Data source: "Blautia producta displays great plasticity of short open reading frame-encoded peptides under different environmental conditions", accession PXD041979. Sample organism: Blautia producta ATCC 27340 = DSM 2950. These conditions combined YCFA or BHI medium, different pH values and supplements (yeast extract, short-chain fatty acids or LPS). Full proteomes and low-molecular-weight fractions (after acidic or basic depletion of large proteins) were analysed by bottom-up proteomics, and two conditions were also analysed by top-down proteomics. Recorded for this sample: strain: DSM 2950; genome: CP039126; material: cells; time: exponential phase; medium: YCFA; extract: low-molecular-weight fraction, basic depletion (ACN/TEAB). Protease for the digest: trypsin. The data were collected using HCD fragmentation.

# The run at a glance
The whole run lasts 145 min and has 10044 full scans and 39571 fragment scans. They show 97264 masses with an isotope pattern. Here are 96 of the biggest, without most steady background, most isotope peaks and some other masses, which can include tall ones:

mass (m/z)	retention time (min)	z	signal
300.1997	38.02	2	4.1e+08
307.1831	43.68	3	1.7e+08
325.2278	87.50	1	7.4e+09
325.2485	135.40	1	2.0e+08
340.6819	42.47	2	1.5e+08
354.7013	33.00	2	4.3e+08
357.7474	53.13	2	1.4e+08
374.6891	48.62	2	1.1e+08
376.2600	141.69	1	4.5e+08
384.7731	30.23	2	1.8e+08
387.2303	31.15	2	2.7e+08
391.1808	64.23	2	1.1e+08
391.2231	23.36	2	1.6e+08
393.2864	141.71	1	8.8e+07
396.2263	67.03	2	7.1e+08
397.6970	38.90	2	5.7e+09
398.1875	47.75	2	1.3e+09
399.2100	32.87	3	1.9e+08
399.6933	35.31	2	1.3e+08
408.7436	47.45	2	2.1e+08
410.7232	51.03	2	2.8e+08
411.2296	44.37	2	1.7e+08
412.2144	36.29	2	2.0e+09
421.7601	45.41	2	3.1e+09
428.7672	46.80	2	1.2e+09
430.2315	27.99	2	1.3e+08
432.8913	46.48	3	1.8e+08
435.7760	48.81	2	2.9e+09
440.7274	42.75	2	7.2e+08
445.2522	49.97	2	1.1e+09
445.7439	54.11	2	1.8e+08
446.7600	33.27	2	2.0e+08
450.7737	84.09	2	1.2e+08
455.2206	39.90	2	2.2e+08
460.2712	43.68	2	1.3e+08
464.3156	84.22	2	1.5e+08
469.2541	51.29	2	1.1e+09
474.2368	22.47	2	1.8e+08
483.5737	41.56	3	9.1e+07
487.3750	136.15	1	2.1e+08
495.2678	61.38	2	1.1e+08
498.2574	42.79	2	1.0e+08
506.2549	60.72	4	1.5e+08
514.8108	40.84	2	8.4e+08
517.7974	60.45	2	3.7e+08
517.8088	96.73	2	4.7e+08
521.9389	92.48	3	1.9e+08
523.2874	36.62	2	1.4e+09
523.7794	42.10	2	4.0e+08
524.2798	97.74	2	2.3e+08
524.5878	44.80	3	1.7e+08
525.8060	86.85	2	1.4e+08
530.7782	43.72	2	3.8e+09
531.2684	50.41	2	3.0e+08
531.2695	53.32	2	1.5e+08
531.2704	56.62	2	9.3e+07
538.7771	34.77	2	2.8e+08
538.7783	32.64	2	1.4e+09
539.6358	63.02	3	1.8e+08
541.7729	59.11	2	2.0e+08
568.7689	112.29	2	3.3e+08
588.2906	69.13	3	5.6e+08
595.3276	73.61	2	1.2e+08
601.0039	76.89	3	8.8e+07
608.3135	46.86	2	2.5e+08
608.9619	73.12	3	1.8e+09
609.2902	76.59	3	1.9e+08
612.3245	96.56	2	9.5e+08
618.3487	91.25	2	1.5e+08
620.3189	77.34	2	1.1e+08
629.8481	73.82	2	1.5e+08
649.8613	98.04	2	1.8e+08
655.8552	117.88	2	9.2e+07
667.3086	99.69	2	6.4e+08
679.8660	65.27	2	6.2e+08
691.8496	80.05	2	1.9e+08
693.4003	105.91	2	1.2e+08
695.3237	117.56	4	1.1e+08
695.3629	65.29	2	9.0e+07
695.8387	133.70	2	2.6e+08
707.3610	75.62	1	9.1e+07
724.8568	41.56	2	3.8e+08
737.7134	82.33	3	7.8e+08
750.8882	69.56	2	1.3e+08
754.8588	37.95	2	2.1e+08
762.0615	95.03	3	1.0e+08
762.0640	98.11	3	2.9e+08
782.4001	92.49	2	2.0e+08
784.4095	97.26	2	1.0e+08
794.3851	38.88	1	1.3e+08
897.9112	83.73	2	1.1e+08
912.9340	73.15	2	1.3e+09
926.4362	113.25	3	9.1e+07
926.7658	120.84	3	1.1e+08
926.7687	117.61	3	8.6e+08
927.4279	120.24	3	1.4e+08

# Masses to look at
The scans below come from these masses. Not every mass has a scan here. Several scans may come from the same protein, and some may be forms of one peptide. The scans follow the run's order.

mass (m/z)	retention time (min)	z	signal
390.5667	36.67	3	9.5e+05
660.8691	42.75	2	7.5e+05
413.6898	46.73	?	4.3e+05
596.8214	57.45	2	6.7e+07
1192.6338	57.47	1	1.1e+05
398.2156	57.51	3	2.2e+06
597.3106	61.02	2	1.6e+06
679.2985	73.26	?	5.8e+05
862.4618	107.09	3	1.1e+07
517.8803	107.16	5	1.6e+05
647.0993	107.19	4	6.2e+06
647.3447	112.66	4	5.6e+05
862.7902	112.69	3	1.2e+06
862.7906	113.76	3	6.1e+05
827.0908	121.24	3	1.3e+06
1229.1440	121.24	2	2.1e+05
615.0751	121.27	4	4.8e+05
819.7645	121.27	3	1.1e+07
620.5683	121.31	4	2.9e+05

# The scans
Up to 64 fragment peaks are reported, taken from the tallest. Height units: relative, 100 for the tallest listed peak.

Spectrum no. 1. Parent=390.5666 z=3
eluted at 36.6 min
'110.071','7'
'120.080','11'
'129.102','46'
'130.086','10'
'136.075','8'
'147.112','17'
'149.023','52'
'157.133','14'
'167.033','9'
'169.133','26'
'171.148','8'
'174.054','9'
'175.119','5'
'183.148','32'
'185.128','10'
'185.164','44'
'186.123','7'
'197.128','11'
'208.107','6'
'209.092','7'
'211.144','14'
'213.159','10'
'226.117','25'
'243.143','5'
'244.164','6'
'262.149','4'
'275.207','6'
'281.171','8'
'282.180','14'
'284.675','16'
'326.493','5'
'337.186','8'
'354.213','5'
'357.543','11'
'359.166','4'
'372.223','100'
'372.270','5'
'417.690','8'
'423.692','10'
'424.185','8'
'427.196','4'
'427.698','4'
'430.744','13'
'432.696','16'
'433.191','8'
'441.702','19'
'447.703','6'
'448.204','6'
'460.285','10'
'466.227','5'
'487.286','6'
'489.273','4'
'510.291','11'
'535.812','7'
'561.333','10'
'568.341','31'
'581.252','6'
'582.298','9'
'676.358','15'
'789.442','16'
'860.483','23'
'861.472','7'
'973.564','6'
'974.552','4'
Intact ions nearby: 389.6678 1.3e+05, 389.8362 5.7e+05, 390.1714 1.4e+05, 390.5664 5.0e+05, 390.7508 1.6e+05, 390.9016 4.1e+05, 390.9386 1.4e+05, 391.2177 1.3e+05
Assignments: 147.112 is y1 +K, 275.207 is y2 +K, 460.285 is y4 +AN, 561.333 is y5 +T, 281.171 is y5++, 676.358 is y6 +D, 789.442 is y7 +L, 860.483 is y8 +A, 430.744 is y8++, 973.564 is y9 +L, 487.286 is y9++, 535.812 is y10++ +P, 357.543 is y10+++, 197.128 is b2 +VP, 129.102 is y1-H2O, 130.086 is y1-NH3, 372.223 is y3-NH3, 169.133 is a2, 282.180 is PLA internal, 510.291 is PLALD internal
Proposed sequence: VPLALDTANKK
Match confidence: high

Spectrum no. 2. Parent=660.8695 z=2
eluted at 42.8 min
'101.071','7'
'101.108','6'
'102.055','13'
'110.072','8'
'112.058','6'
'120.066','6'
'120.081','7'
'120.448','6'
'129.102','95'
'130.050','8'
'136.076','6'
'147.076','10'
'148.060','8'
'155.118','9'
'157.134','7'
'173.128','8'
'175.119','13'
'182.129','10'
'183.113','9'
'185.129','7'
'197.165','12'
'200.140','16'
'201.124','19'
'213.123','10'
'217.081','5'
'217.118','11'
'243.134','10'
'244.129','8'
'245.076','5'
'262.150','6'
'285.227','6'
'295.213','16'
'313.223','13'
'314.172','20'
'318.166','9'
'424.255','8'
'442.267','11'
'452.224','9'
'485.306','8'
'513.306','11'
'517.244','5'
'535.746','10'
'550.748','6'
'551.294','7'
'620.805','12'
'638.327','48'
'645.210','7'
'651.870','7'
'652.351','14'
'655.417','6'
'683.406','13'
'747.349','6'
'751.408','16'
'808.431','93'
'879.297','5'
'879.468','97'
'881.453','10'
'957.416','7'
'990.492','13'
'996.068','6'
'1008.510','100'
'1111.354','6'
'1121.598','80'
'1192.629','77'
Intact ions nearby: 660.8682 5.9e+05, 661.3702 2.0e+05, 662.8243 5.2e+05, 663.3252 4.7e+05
Assignments: 175.119 is y1 +R, 452.224 is y3 +YN, 551.294 is y4 +V, 638.327 is y5 +S, 751.408 is y6 +I, 808.431 is y7 +G, 879.468 is y8 +A, 1008.510 is y9 +E, 1121.598 is y10 +I, 1192.629 is y11 +A, 200.140 is b2 +KA, 313.223 is b3 +I, 442.267 is b4 +E, 513.306 is b5 +A, 683.406 is b7 +GI, 990.492 is y9-H2O, 182.129 is b2-H2O, 183.113 is b2-NH3, 295.213 is b3-H2O, 424.255 is b4-H2O, 101.108 is a1, 285.227 is a3, 485.306 is a5, 655.417 is a7, 652.351 is parent-NH3++, 157.134 is AI-CO internal, 173.128 is IS-CO internal, 185.129 is AI internal, 201.124 is IS internal, 243.134 is IE internal, 314.172 is AIE internal, 102.055 is Imm-E, 136.076 is Imm-Y
Proposed sequence: KAIEAGISVYNR
Match confidence: high

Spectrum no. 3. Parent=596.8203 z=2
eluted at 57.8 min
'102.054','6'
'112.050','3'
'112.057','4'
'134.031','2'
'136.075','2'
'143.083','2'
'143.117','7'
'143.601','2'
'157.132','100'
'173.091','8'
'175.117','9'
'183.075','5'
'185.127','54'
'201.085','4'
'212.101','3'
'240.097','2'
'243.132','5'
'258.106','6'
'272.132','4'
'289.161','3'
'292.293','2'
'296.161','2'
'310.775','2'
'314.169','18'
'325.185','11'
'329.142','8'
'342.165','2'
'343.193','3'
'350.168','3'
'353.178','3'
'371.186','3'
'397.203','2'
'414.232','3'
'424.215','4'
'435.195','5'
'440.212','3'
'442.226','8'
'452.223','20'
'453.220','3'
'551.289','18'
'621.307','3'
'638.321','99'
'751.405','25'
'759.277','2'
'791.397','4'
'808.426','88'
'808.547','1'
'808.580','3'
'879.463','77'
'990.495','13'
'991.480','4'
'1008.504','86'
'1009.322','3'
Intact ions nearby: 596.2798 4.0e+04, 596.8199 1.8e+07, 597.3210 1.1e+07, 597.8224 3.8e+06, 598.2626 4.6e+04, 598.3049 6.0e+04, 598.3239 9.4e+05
Relative to scan 2, the neutral mass is about 128.10 Da lighter. The peaks in common include that scan's y1, y3, y4, y5, y6, y7, y8 and y9. Moved by the same mass: that scan's b3 to 185.127 (b2 here), b4 to 314.169 (b3 here).
Assignments: 175.117 is y1 +R, 289.161 is y2 +N, 452.223 is y3 +Y, 551.289 is y4 +V, 638.321 is y5 +S, 751.405 is y6 +I, 808.426 is y7 +G, 879.463 is y8 +A, 1008.504 is y9 +E, 185.127 is b2 +AI, 314.169 is b3 +E, 442.226 is b5 +AG, 272.132 is y2-NH3, 435.195 is y3-NH3, 791.397 is y7-NH3, 990.495 is y9-H2O, 991.480 is y9-NH3, 296.161 is b3-H2O, 424.215 is b5-H2O, 157.132 is a2, 414.232 is a5, 173.091 is EA-CO internal, 183.075 is EA-H2O internal, 201.085 is EA internal, 240.097 is EAG-H2O internal, 243.132 is IE internal, 258.106 is EAG internal, 350.168 is SVY internal, 102.054 is Imm-E, 136.075 is Imm-Y
Proposed sequence: AIEAGISVYNR
Match confidence: high

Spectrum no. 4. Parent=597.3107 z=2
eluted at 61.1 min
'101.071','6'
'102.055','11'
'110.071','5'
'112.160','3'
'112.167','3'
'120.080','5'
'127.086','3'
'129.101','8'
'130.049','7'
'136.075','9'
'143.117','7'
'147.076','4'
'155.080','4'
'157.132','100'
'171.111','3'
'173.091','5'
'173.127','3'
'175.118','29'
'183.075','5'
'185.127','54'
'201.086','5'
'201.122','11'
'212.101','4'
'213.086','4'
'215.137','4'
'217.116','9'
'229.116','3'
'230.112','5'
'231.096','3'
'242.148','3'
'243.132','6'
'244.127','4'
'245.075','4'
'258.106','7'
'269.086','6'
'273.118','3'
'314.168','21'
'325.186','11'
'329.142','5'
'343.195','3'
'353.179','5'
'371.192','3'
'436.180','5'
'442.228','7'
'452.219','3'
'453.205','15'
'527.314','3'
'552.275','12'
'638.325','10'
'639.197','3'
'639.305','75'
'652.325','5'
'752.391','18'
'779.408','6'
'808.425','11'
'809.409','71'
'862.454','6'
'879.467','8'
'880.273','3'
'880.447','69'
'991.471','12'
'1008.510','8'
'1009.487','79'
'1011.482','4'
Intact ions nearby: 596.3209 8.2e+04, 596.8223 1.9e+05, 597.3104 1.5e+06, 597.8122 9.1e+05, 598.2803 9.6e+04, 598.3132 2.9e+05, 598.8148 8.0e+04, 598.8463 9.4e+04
Compared with scan 3, this peptide measures about 0.98 Da heavier. Recurring here: scan 3's b2, b3, b5 and y1. Moved by the same mass: that scan's y3 to 453.205, y4 to 552.275, y5 to 639.305, y6 to 752.391, y7 to 809.409.
Assignments: 175.118 is y1 +R, 453.205 is y3 +YN[Deamidated], 552.275 is y4 +V, 639.305 is y5 +S, 752.391 is y6 +I, 809.409 is y7 +G, 880.447 is y8 +A, 1009.487 is y9 +E, 185.127 is b2 +AI, 314.168 is b3 +E, 442.228 is b5 +AG, 273.118 is y2-NH3, 436.180 is y3-NH3, 991.471 is y9-H2O, 157.132 is a2, 143.117 is GI-CO internal, 171.111 is GI internal, 173.091 is EA-CO internal, 173.127 is IS-CO internal, 183.075 is EA-H2O internal, 201.086 is EA internal, 201.122 is IS internal, 215.137 is IE-CO internal, 242.148 is AGI internal, 243.132 is IE internal, 258.106 is EAG internal, 371.192 is IEAG internal, 102.055 is Imm-E, 136.075 is Imm-Y
Proposed sequence: AIEAGISVYN[Deamidated]R
Match confidence: high

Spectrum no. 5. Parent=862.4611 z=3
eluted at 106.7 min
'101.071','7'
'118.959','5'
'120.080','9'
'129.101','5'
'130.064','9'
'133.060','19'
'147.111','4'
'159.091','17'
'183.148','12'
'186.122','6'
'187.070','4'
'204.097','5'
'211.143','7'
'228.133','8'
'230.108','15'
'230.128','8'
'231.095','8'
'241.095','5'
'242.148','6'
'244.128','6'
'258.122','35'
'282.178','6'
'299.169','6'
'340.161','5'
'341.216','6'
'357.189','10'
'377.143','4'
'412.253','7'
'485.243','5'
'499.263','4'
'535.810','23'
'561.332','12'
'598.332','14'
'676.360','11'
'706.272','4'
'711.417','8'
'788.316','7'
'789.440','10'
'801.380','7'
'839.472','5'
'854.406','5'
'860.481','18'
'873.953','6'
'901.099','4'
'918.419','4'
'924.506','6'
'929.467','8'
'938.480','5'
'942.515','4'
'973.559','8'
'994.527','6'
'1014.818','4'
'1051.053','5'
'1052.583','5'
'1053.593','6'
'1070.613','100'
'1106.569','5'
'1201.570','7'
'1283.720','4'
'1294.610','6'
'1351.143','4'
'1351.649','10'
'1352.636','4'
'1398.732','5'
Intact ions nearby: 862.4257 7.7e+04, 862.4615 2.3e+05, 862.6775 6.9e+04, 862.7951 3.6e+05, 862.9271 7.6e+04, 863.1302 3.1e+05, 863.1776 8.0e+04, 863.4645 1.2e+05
Relative to scan 1, the neutral mass is about 1415.68 Da heavier. Recurring here: scan 1's y1, y5, y6, y7, y8, y9 and y10++.
Assignments: 147.111 is y1 +K, 561.332 is y5, 676.360 is y6 +D, 789.440 is y7 +L, 860.481 is y8 +A, 973.559 is y9 +L, 1070.613 is y10 +P, 535.810 is y10++, 1283.720 is y12 +NV, 1398.732 is y13 +D, 873.953 is y16++ +SNF, 994.527 is y18++ +IQ, 1051.053 is y19++ +L, 258.122 is b2 +WA, 357.189 is b3 +V, 485.243 is b4 +Q, 598.332 is b5 +L, 711.417 is b6 +I, 839.472 is b7 +Q, 129.101 is y1-H2O, 1053.593 is y10-NH3, 929.467 is y17-NH3++, 1106.569 is y20-NH3++, 230.128 is a2, 183.148 is PL-CO internal, 211.143 is PL internal, 228.133 is VQ internal, 242.148 is QL internal, 282.178 is PLA internal, 299.169 is AVQ internal, 341.216 is VQL internal, 377.143 is NFD internal, 412.253 is AVQL internal, 101.071 is Imm-Q, 120.080 is Imm-F, 159.091 is Imm-W
Proposed sequence: WAVQLIQSNFDNVPLALDTANKK
Match confidence: high

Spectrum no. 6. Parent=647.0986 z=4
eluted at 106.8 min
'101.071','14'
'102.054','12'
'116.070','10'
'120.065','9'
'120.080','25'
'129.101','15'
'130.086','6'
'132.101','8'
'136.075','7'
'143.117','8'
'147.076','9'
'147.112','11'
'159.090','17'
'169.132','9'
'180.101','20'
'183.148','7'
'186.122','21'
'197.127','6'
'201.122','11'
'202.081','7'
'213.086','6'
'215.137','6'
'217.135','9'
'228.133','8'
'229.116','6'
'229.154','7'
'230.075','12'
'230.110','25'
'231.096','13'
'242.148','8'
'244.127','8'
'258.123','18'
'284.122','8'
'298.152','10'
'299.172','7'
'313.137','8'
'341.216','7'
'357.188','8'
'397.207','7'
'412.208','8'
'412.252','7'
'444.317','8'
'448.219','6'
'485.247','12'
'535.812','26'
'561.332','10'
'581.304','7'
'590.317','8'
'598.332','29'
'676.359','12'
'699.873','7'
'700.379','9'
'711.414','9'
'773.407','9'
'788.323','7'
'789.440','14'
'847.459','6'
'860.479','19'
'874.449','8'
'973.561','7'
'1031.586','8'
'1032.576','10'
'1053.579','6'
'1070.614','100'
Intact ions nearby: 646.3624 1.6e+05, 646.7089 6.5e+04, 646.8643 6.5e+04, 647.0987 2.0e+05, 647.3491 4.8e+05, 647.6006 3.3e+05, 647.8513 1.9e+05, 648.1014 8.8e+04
The same neutral mass as scan 5, in a different charge state and at about the same time. The peaks in common include scan 5's y1, y5, y6, y7, y8, y9, y10 and y10++.
Assignments: 147.112 is y1 +K, 561.332 is y5, 676.359 is y6 +D, 789.440 is y7 +L, 860.479 is y8 +A, 973.561 is y9 +L, 1070.614 is y10 +P, 535.812 is y10++, 699.873 is y13++ +DNV, 773.407 is y14++ +F, 258.123 is b2 +WA, 357.188 is b3 +V, 485.247 is b4 +Q, 598.332 is b5 +L, 711.414 is b6 +I, 129.101 is y1-H2O, 130.086 is y1-NH3, 1053.579 is y10-NH3, 581.304 is b5-NH3, 169.132 is VP-CO internal, 197.127 is VP internal, 201.122 is LD-CO internal, 202.081 is SN internal, 228.133 is VQ internal, 229.116 is LD internal, 230.075 is DN internal, 242.148 is QL internal, 299.172 is AVQ internal, 341.216 is VQL internal, 412.252 is AVQL internal, 101.071 is Imm-Q, 120.080 is Imm-F, 159.090 is Imm-W, 700.379 is y13++ iso1
Proposed sequence: WAVQLIQSNFDNVPLALDTANKK
Match confidence: high

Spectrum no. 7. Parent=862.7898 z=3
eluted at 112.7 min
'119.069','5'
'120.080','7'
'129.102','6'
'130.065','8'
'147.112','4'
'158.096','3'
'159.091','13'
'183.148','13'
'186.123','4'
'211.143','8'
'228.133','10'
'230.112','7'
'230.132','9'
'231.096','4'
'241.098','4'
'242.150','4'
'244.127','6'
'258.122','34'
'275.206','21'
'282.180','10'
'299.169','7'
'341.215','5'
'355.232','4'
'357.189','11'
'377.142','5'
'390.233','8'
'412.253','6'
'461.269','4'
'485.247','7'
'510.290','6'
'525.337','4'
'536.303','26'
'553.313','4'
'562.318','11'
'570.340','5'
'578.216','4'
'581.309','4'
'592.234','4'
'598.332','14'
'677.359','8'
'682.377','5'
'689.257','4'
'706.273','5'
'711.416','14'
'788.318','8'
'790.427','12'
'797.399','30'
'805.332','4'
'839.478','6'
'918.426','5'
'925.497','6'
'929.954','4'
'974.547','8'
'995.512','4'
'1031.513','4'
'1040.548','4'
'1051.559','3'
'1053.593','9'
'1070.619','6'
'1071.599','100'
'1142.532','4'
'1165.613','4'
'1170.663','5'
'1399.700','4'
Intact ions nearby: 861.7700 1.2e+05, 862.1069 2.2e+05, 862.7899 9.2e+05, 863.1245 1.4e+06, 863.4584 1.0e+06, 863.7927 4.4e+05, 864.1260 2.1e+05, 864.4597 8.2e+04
Relative to scan 6, this peptide measures about 0.98 Da heavier. Recurring here: scan 6's b2, b3, b4, b5, b6 and y1. Moved by the same mass, divided by the ion's charge: that scan's y5 to 562.318, y7 to 790.427, y9 to 974.547, y10 to 1071.599, y10++ to 536.303.
Assignments: 147.112 is y1 +K, 275.206 is y2 +K, 390.233 is y3 +N[Deamidated], 461.269 is y4 +A, 562.318 is y5 +T, 790.427 is y7 +LD, 974.547 is y9 +LA, 1071.599 is y10 +P, 536.303 is y10++, 1170.663 is y11 +V, 1051.559 is y19++, 258.122 is b2 +WA, 357.189 is b3 +V, 485.247 is b4 +Q, 598.332 is b5 +L, 711.416 is b6 +I, 839.478 is b7 +Q, 1040.548 is b9 +SN, 129.102 is y1-H2O, 1053.593 is y10-H2O, 929.954 is y17-NH3++, 581.309 is b5-NH3, 570.340 is a5, 183.148 is PL-CO internal, 211.143 is PL internal, 228.133 is VQ internal, 242.150 is QL internal, 244.127 is N[Deamidated]K internal, 282.180 is PLA internal, 299.169 is AVQ internal, 341.215 is VQL internal, 355.232 is QLI internal, 377.142 is NFD internal, 412.253 is AVQL internal, 510.290 is PLALD internal, 120.080 is Imm-F, 159.091 is Imm-W
Proposed sequence: WAVQLIQSNFDNVPLALDTAN[Deamidated]KK
Match confidence: high

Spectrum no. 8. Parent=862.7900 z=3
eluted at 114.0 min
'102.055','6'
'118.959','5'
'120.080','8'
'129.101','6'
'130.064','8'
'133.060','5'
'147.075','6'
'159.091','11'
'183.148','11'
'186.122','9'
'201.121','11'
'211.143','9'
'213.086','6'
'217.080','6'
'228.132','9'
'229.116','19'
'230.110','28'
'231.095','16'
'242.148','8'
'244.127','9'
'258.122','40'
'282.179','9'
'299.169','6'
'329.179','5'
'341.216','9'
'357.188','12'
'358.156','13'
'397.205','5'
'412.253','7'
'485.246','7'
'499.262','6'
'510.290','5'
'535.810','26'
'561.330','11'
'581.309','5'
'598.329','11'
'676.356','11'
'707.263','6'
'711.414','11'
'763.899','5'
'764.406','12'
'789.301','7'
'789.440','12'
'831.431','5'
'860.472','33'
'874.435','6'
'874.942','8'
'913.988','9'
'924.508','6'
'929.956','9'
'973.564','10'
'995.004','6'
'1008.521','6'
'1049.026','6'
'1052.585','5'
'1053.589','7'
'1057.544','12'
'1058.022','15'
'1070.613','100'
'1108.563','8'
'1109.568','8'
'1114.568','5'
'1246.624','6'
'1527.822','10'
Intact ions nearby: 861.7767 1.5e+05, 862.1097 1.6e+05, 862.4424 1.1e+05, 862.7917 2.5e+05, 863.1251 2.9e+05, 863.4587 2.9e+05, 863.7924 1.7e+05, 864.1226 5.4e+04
Same precursor as scan 7. A modification may sit on another residue here, which would move the fragments between the two sites. Recurring here: scan 7's b2, b3, b4, b5 and b6.
Assignments: 561.330 is y5, 676.356 is y6 +D, 789.440 is y7 +L, 860.472 is y8 +A, 973.564 is y9 +L, 1070.613 is y10 +P, 535.810 is y10++, 874.435 is y16++, 995.004 is y18++ +IQ, 258.122 is b2 +WA, 357.188 is b3 +V, 485.246 is b4 +Q, 598.329 is b5 +L, 711.414 is b6 +I, 129.101 is y1-H2O, 1053.589 is y10-NH3, 764.406 is y14-H2O++, 929.956 is y17-NH3++, 581.309 is b5-NH3, 183.148 is PL-CO internal, 201.121 is LD-CO internal, 211.143 is PL internal, 217.080 is DT internal, 228.132 is VQ internal, 229.116 is LD internal, 242.148 is QL internal, 282.179 is PLA internal, 299.169 is AVQ internal, 329.179 is IQS internal, 341.216 is VQL internal, 412.253 is AVQL internal, 510.290 is PLALD internal, 120.080 is Imm-F, 159.091 is Imm-W, 874.942 is y16++ iso1
Proposed sequence: WAVQLIQSN[Deamidated]FDNVPLALDTANKK
Match confidence: low
Other contenders: WAVQLIQSNFDN[Deamidated]VPLALDTANKK, very low
The peaks do not settle the modification site.

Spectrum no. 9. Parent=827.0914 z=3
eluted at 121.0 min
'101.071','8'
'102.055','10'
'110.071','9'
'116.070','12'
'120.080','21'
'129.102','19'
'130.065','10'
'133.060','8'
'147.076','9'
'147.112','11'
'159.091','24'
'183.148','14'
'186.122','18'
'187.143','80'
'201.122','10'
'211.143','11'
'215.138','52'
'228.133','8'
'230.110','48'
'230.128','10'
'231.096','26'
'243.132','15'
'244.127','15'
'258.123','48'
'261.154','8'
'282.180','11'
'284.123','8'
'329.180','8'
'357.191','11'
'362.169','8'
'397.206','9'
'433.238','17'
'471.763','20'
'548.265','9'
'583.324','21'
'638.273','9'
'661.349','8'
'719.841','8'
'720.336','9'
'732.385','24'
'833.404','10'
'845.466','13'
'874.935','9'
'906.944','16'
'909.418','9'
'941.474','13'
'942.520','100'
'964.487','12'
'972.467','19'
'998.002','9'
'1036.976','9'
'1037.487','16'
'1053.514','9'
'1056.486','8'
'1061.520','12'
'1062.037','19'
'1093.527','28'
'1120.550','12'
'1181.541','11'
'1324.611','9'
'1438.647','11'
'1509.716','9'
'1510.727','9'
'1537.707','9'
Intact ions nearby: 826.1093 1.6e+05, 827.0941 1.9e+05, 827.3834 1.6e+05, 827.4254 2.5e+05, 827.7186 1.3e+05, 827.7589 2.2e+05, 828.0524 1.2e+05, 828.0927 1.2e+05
Compared with scan 5, the neutral mass is about 106.11 Da lighter. Recurring here: that scan's b2, b3 and y1. Shifted by that mass, divided by the ion's charge: scan 5's y18++ to 941.474 (y17++ here), y19++ to 998.002 (y18++ here).
Assignments: 147.112 is y1 +K, 261.154 is y2 +N, 433.238 is y4 +TA, 548.265 is y5 +D, 661.349 is y6 +L, 732.385 is y7 +A, 845.466 is y8 +L, 942.520 is y9 +P, 471.763 is y9++, 941.474 is y17++, 998.002 is y18++ +L, 1062.037 is y19++ +Q, 258.123 is b2 +WA, 357.191 is b3 +V, 1324.611 is b11, 129.102 is y1-H2O, 244.127 is y2-NH3, 1053.514 is y19-NH3++, 230.128 is a2, 282.180 is PLA internal, 329.180 is IQS internal, 101.071 is Imm-Q, 120.080 is Imm-F, 159.091 is Imm-W
Proposed sequence: WAVQLIQSNFDNVPLALDTANK and a sodium ion in place of a proton (+21.982 Da), position not fixed by the fragments
Match confidence: fairly high

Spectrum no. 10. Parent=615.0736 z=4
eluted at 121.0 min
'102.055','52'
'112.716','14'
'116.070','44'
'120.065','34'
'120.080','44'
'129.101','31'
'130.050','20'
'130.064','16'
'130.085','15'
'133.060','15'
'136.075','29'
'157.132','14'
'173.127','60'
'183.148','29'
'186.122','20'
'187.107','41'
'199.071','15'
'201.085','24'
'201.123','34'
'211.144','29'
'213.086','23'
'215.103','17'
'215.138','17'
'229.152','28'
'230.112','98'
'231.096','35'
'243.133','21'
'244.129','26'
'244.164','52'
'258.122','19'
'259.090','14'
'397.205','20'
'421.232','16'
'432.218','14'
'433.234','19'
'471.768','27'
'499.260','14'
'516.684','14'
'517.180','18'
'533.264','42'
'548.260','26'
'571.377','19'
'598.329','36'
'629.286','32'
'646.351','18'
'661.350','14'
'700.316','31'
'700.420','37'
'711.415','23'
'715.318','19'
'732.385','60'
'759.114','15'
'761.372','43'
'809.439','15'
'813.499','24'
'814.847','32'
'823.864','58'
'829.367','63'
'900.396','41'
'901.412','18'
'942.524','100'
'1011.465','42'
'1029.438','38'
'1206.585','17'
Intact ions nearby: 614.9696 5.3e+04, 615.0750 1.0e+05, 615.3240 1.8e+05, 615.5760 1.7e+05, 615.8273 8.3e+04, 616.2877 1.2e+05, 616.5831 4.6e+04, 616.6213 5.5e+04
Compared with scan 9, this peptide measures about 21.99 Da lighter. The peaks in common include that scan's b2, y4, y5, y6, y7, y9 and y9++.
Assignments: 433.234 is y4, 548.260 is y5 +D, 661.350 is y6 +L, 732.385 is y7 +A, 942.524 is y9 +PL, 471.768 is y9++, 258.122 is b2 +WA, 598.329 is b5 +VQL, 711.415 is b6 +I, 129.101 is y1-H2O, 130.085 is y1-NH3, 244.129 is y2-NH3, 120.080 is Imm-F
Proposed sequence: WAVQLIQSNFDNVPLALDTANK
Match confidence: fairly high

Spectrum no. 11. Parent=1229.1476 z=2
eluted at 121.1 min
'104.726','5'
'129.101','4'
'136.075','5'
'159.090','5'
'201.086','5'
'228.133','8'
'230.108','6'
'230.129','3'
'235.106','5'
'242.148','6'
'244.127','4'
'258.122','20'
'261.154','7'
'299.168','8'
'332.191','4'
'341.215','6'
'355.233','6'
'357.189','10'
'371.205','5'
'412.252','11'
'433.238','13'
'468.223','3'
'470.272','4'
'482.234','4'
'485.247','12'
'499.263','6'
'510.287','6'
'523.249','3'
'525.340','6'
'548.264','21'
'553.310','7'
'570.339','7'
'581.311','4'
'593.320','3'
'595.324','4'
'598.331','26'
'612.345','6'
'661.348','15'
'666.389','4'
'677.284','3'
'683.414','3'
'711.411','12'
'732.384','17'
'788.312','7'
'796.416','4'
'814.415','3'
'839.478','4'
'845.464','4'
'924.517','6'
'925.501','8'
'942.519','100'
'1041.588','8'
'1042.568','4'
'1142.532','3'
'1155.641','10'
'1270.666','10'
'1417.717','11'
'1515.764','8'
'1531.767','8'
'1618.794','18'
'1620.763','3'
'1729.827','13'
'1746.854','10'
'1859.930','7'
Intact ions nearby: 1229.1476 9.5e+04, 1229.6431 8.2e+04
The same neutral mass as scan 10, in a different charge state and at about the same time. The peaks in common include scan 10's b2, b5, b6, y4, y5, y6, y7 and y9.
Assignments: 261.154 is y2 +NK, 332.191 is y3 +A, 433.238 is y4 +T, 548.264 is y5 +D, 661.348 is y6 +L, 732.384 is y7 +A, 845.464 is y8 +L, 942.519 is y9 +P, 1041.588 is y10 +V, 1270.666 is y12 +DN, 1417.717 is y13 +F, 1531.767 is y14 +N, 1618.794 is y15 +S, 1746.854 is y16 +Q, 1859.930 is y17 +I, 258.122 is b2 +WA, 357.189 is b3 +V, 485.247 is b4 +Q, 598.331 is b5 +L, 711.411 is b6 +I, 839.478 is b7 +Q, 1515.764 is b13, 129.101 is y1-H2O, 244.127 is y2-NH3, 924.517 is y9-H2O, 925.501 is y9-NH3, 1729.827 is y16-NH3, 468.223 is b4-NH3, 581.311 is b5-NH3, 230.129 is a2, 570.339 is a5, 683.414 is a6, 228.133 is VQ internal, 242.148 is QL internal, 299.168 is AVQ internal, 341.215 is VQL internal, 355.233 is QLI internal, 412.252 is AVQL internal, 510.287 is PLALD internal, 159.090 is Imm-W
Proposed sequence: WAVQLIQSNFDNVPLALDTANK
Match confidence: high

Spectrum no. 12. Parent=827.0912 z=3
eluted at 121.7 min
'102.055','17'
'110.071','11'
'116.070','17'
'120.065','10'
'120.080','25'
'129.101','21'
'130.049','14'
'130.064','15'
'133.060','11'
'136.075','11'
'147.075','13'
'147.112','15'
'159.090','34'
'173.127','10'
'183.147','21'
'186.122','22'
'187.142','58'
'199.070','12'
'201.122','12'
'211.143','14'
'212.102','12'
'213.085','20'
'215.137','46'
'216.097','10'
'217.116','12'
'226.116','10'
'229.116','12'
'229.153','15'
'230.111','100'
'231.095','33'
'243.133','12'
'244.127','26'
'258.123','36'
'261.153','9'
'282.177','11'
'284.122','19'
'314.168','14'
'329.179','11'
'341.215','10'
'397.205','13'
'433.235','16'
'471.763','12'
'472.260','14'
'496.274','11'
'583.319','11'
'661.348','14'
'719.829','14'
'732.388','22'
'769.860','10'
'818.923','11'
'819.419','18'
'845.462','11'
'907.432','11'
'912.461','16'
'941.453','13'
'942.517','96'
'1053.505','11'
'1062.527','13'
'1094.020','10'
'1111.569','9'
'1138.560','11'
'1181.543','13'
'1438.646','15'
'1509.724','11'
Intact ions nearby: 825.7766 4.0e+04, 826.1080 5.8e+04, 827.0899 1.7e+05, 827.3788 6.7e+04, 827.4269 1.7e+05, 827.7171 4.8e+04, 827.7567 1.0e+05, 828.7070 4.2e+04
Assignments: 147.112 is y1 +K, 261.153 is y2 +N, 433.235 is y4 +TA, 661.348 is y6 +LD, 732.388 is y7 +A, 845.462 is y8 +L, 942.517 is y9 +P, 471.763 is y9++, 941.453 is y17++, 1111.569 is y20++ +VQL, 258.123 is b2 +WA, 1438.646 is b12, 129.101 is y1-H2O, 244.127 is y2-NH3, 1053.505 is y19-NH3++, 1138.560 is y21-NH3++, 282.177 is PLA internal, 329.179 is IQS internal, 341.215 is VQL internal, 120.080 is Imm-F, 159.090 is Imm-W
Proposed sequence: WAVQLIQSNFDNVPLALDTANK and a sodium ion in place of a proton (+21.982 Da), position not fixed by the fragments
Match confidence: low

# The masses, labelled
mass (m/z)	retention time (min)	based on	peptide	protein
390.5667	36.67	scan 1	VPLALDTANKK	Dihydropteroate synthase (A0ABX6J5X4)
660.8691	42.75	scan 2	KAIEAGISVYNR	Dihydropteroate synthase (A0ABX6J5X4)
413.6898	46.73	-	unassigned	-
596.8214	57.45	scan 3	AIEAGISVYNR	Dihydropteroate synthase (A0ABX6J5X4)
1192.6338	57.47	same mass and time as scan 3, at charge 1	AIEAGISVYNR	Dihydropteroate synthase (A0ABX6J5X4)
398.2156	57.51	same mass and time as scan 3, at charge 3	AIEAGISVYNR	Dihydropteroate synthase (A0ABX6J5X4)
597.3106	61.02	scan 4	AIEAGISVYN[Deamidated]R	Dihydropteroate synthase (A0ABX6J5X4)
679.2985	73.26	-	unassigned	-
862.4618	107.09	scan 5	WAVQLIQSNFDNVPLALDTANKK	Dihydropteroate synthase (A0ABX6J5X4)
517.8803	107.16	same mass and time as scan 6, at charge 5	WAVQLIQSNFDNVPLALDTANKK	Dihydropteroate synthase (A0ABX6J5X4)
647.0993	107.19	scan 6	WAVQLIQSNFDNVPLALDTANKK	Dihydropteroate synthase (A0ABX6J5X4)
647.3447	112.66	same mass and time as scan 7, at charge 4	WAVQLIQSNFDNVPLALDTAN[Deamidated]KK	Dihydropteroate synthase (A0ABX6J5X4)
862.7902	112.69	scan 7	WAVQLIQSNFDNVPLALDTAN[Deamidated]KK	Dihydropteroate synthase (A0ABX6J5X4)
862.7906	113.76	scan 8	WAVQLIQSN[Deamidated]FDNVPLALDTANKK (site uncertain)	Dihydropteroate synthase (A0ABX6J5X4)
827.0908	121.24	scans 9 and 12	WAVQLIQSNFDNVPLALDTANK plus a sodium ion in place of a proton (+21.982 Da), site not determined	Dihydropteroate synthase (A0ABX6J5X4)
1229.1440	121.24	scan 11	WAVQLIQSNFDNVPLALDTANK	Dihydropteroate synthase (A0ABX6J5X4)
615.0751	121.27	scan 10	WAVQLIQSNFDNVPLALDTANK	Dihydropteroate synthase (A0ABX6J5X4)
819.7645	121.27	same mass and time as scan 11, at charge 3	WAVQLIQSNFDNVPLALDTANK	Dihydropteroate synthase (A0ABX6J5X4)
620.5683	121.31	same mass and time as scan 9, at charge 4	WAVQLIQSNFDNVPLALDTANK, carrying a sodium ion in place of a proton (+21.982 Da) at an undetermined site	Dihydropteroate synthase (A0ABX6J5X4)

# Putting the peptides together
- Scans 1, 2, 3, 4, 5, 6, 7, 8, 9, 10 and 11: 5 peptides of Dihydropteroate synthase (GXM18_01145, A0ABX6J5X4). These scans cover residues 62-95 of its 261 residues. Scan 12 may belong here too.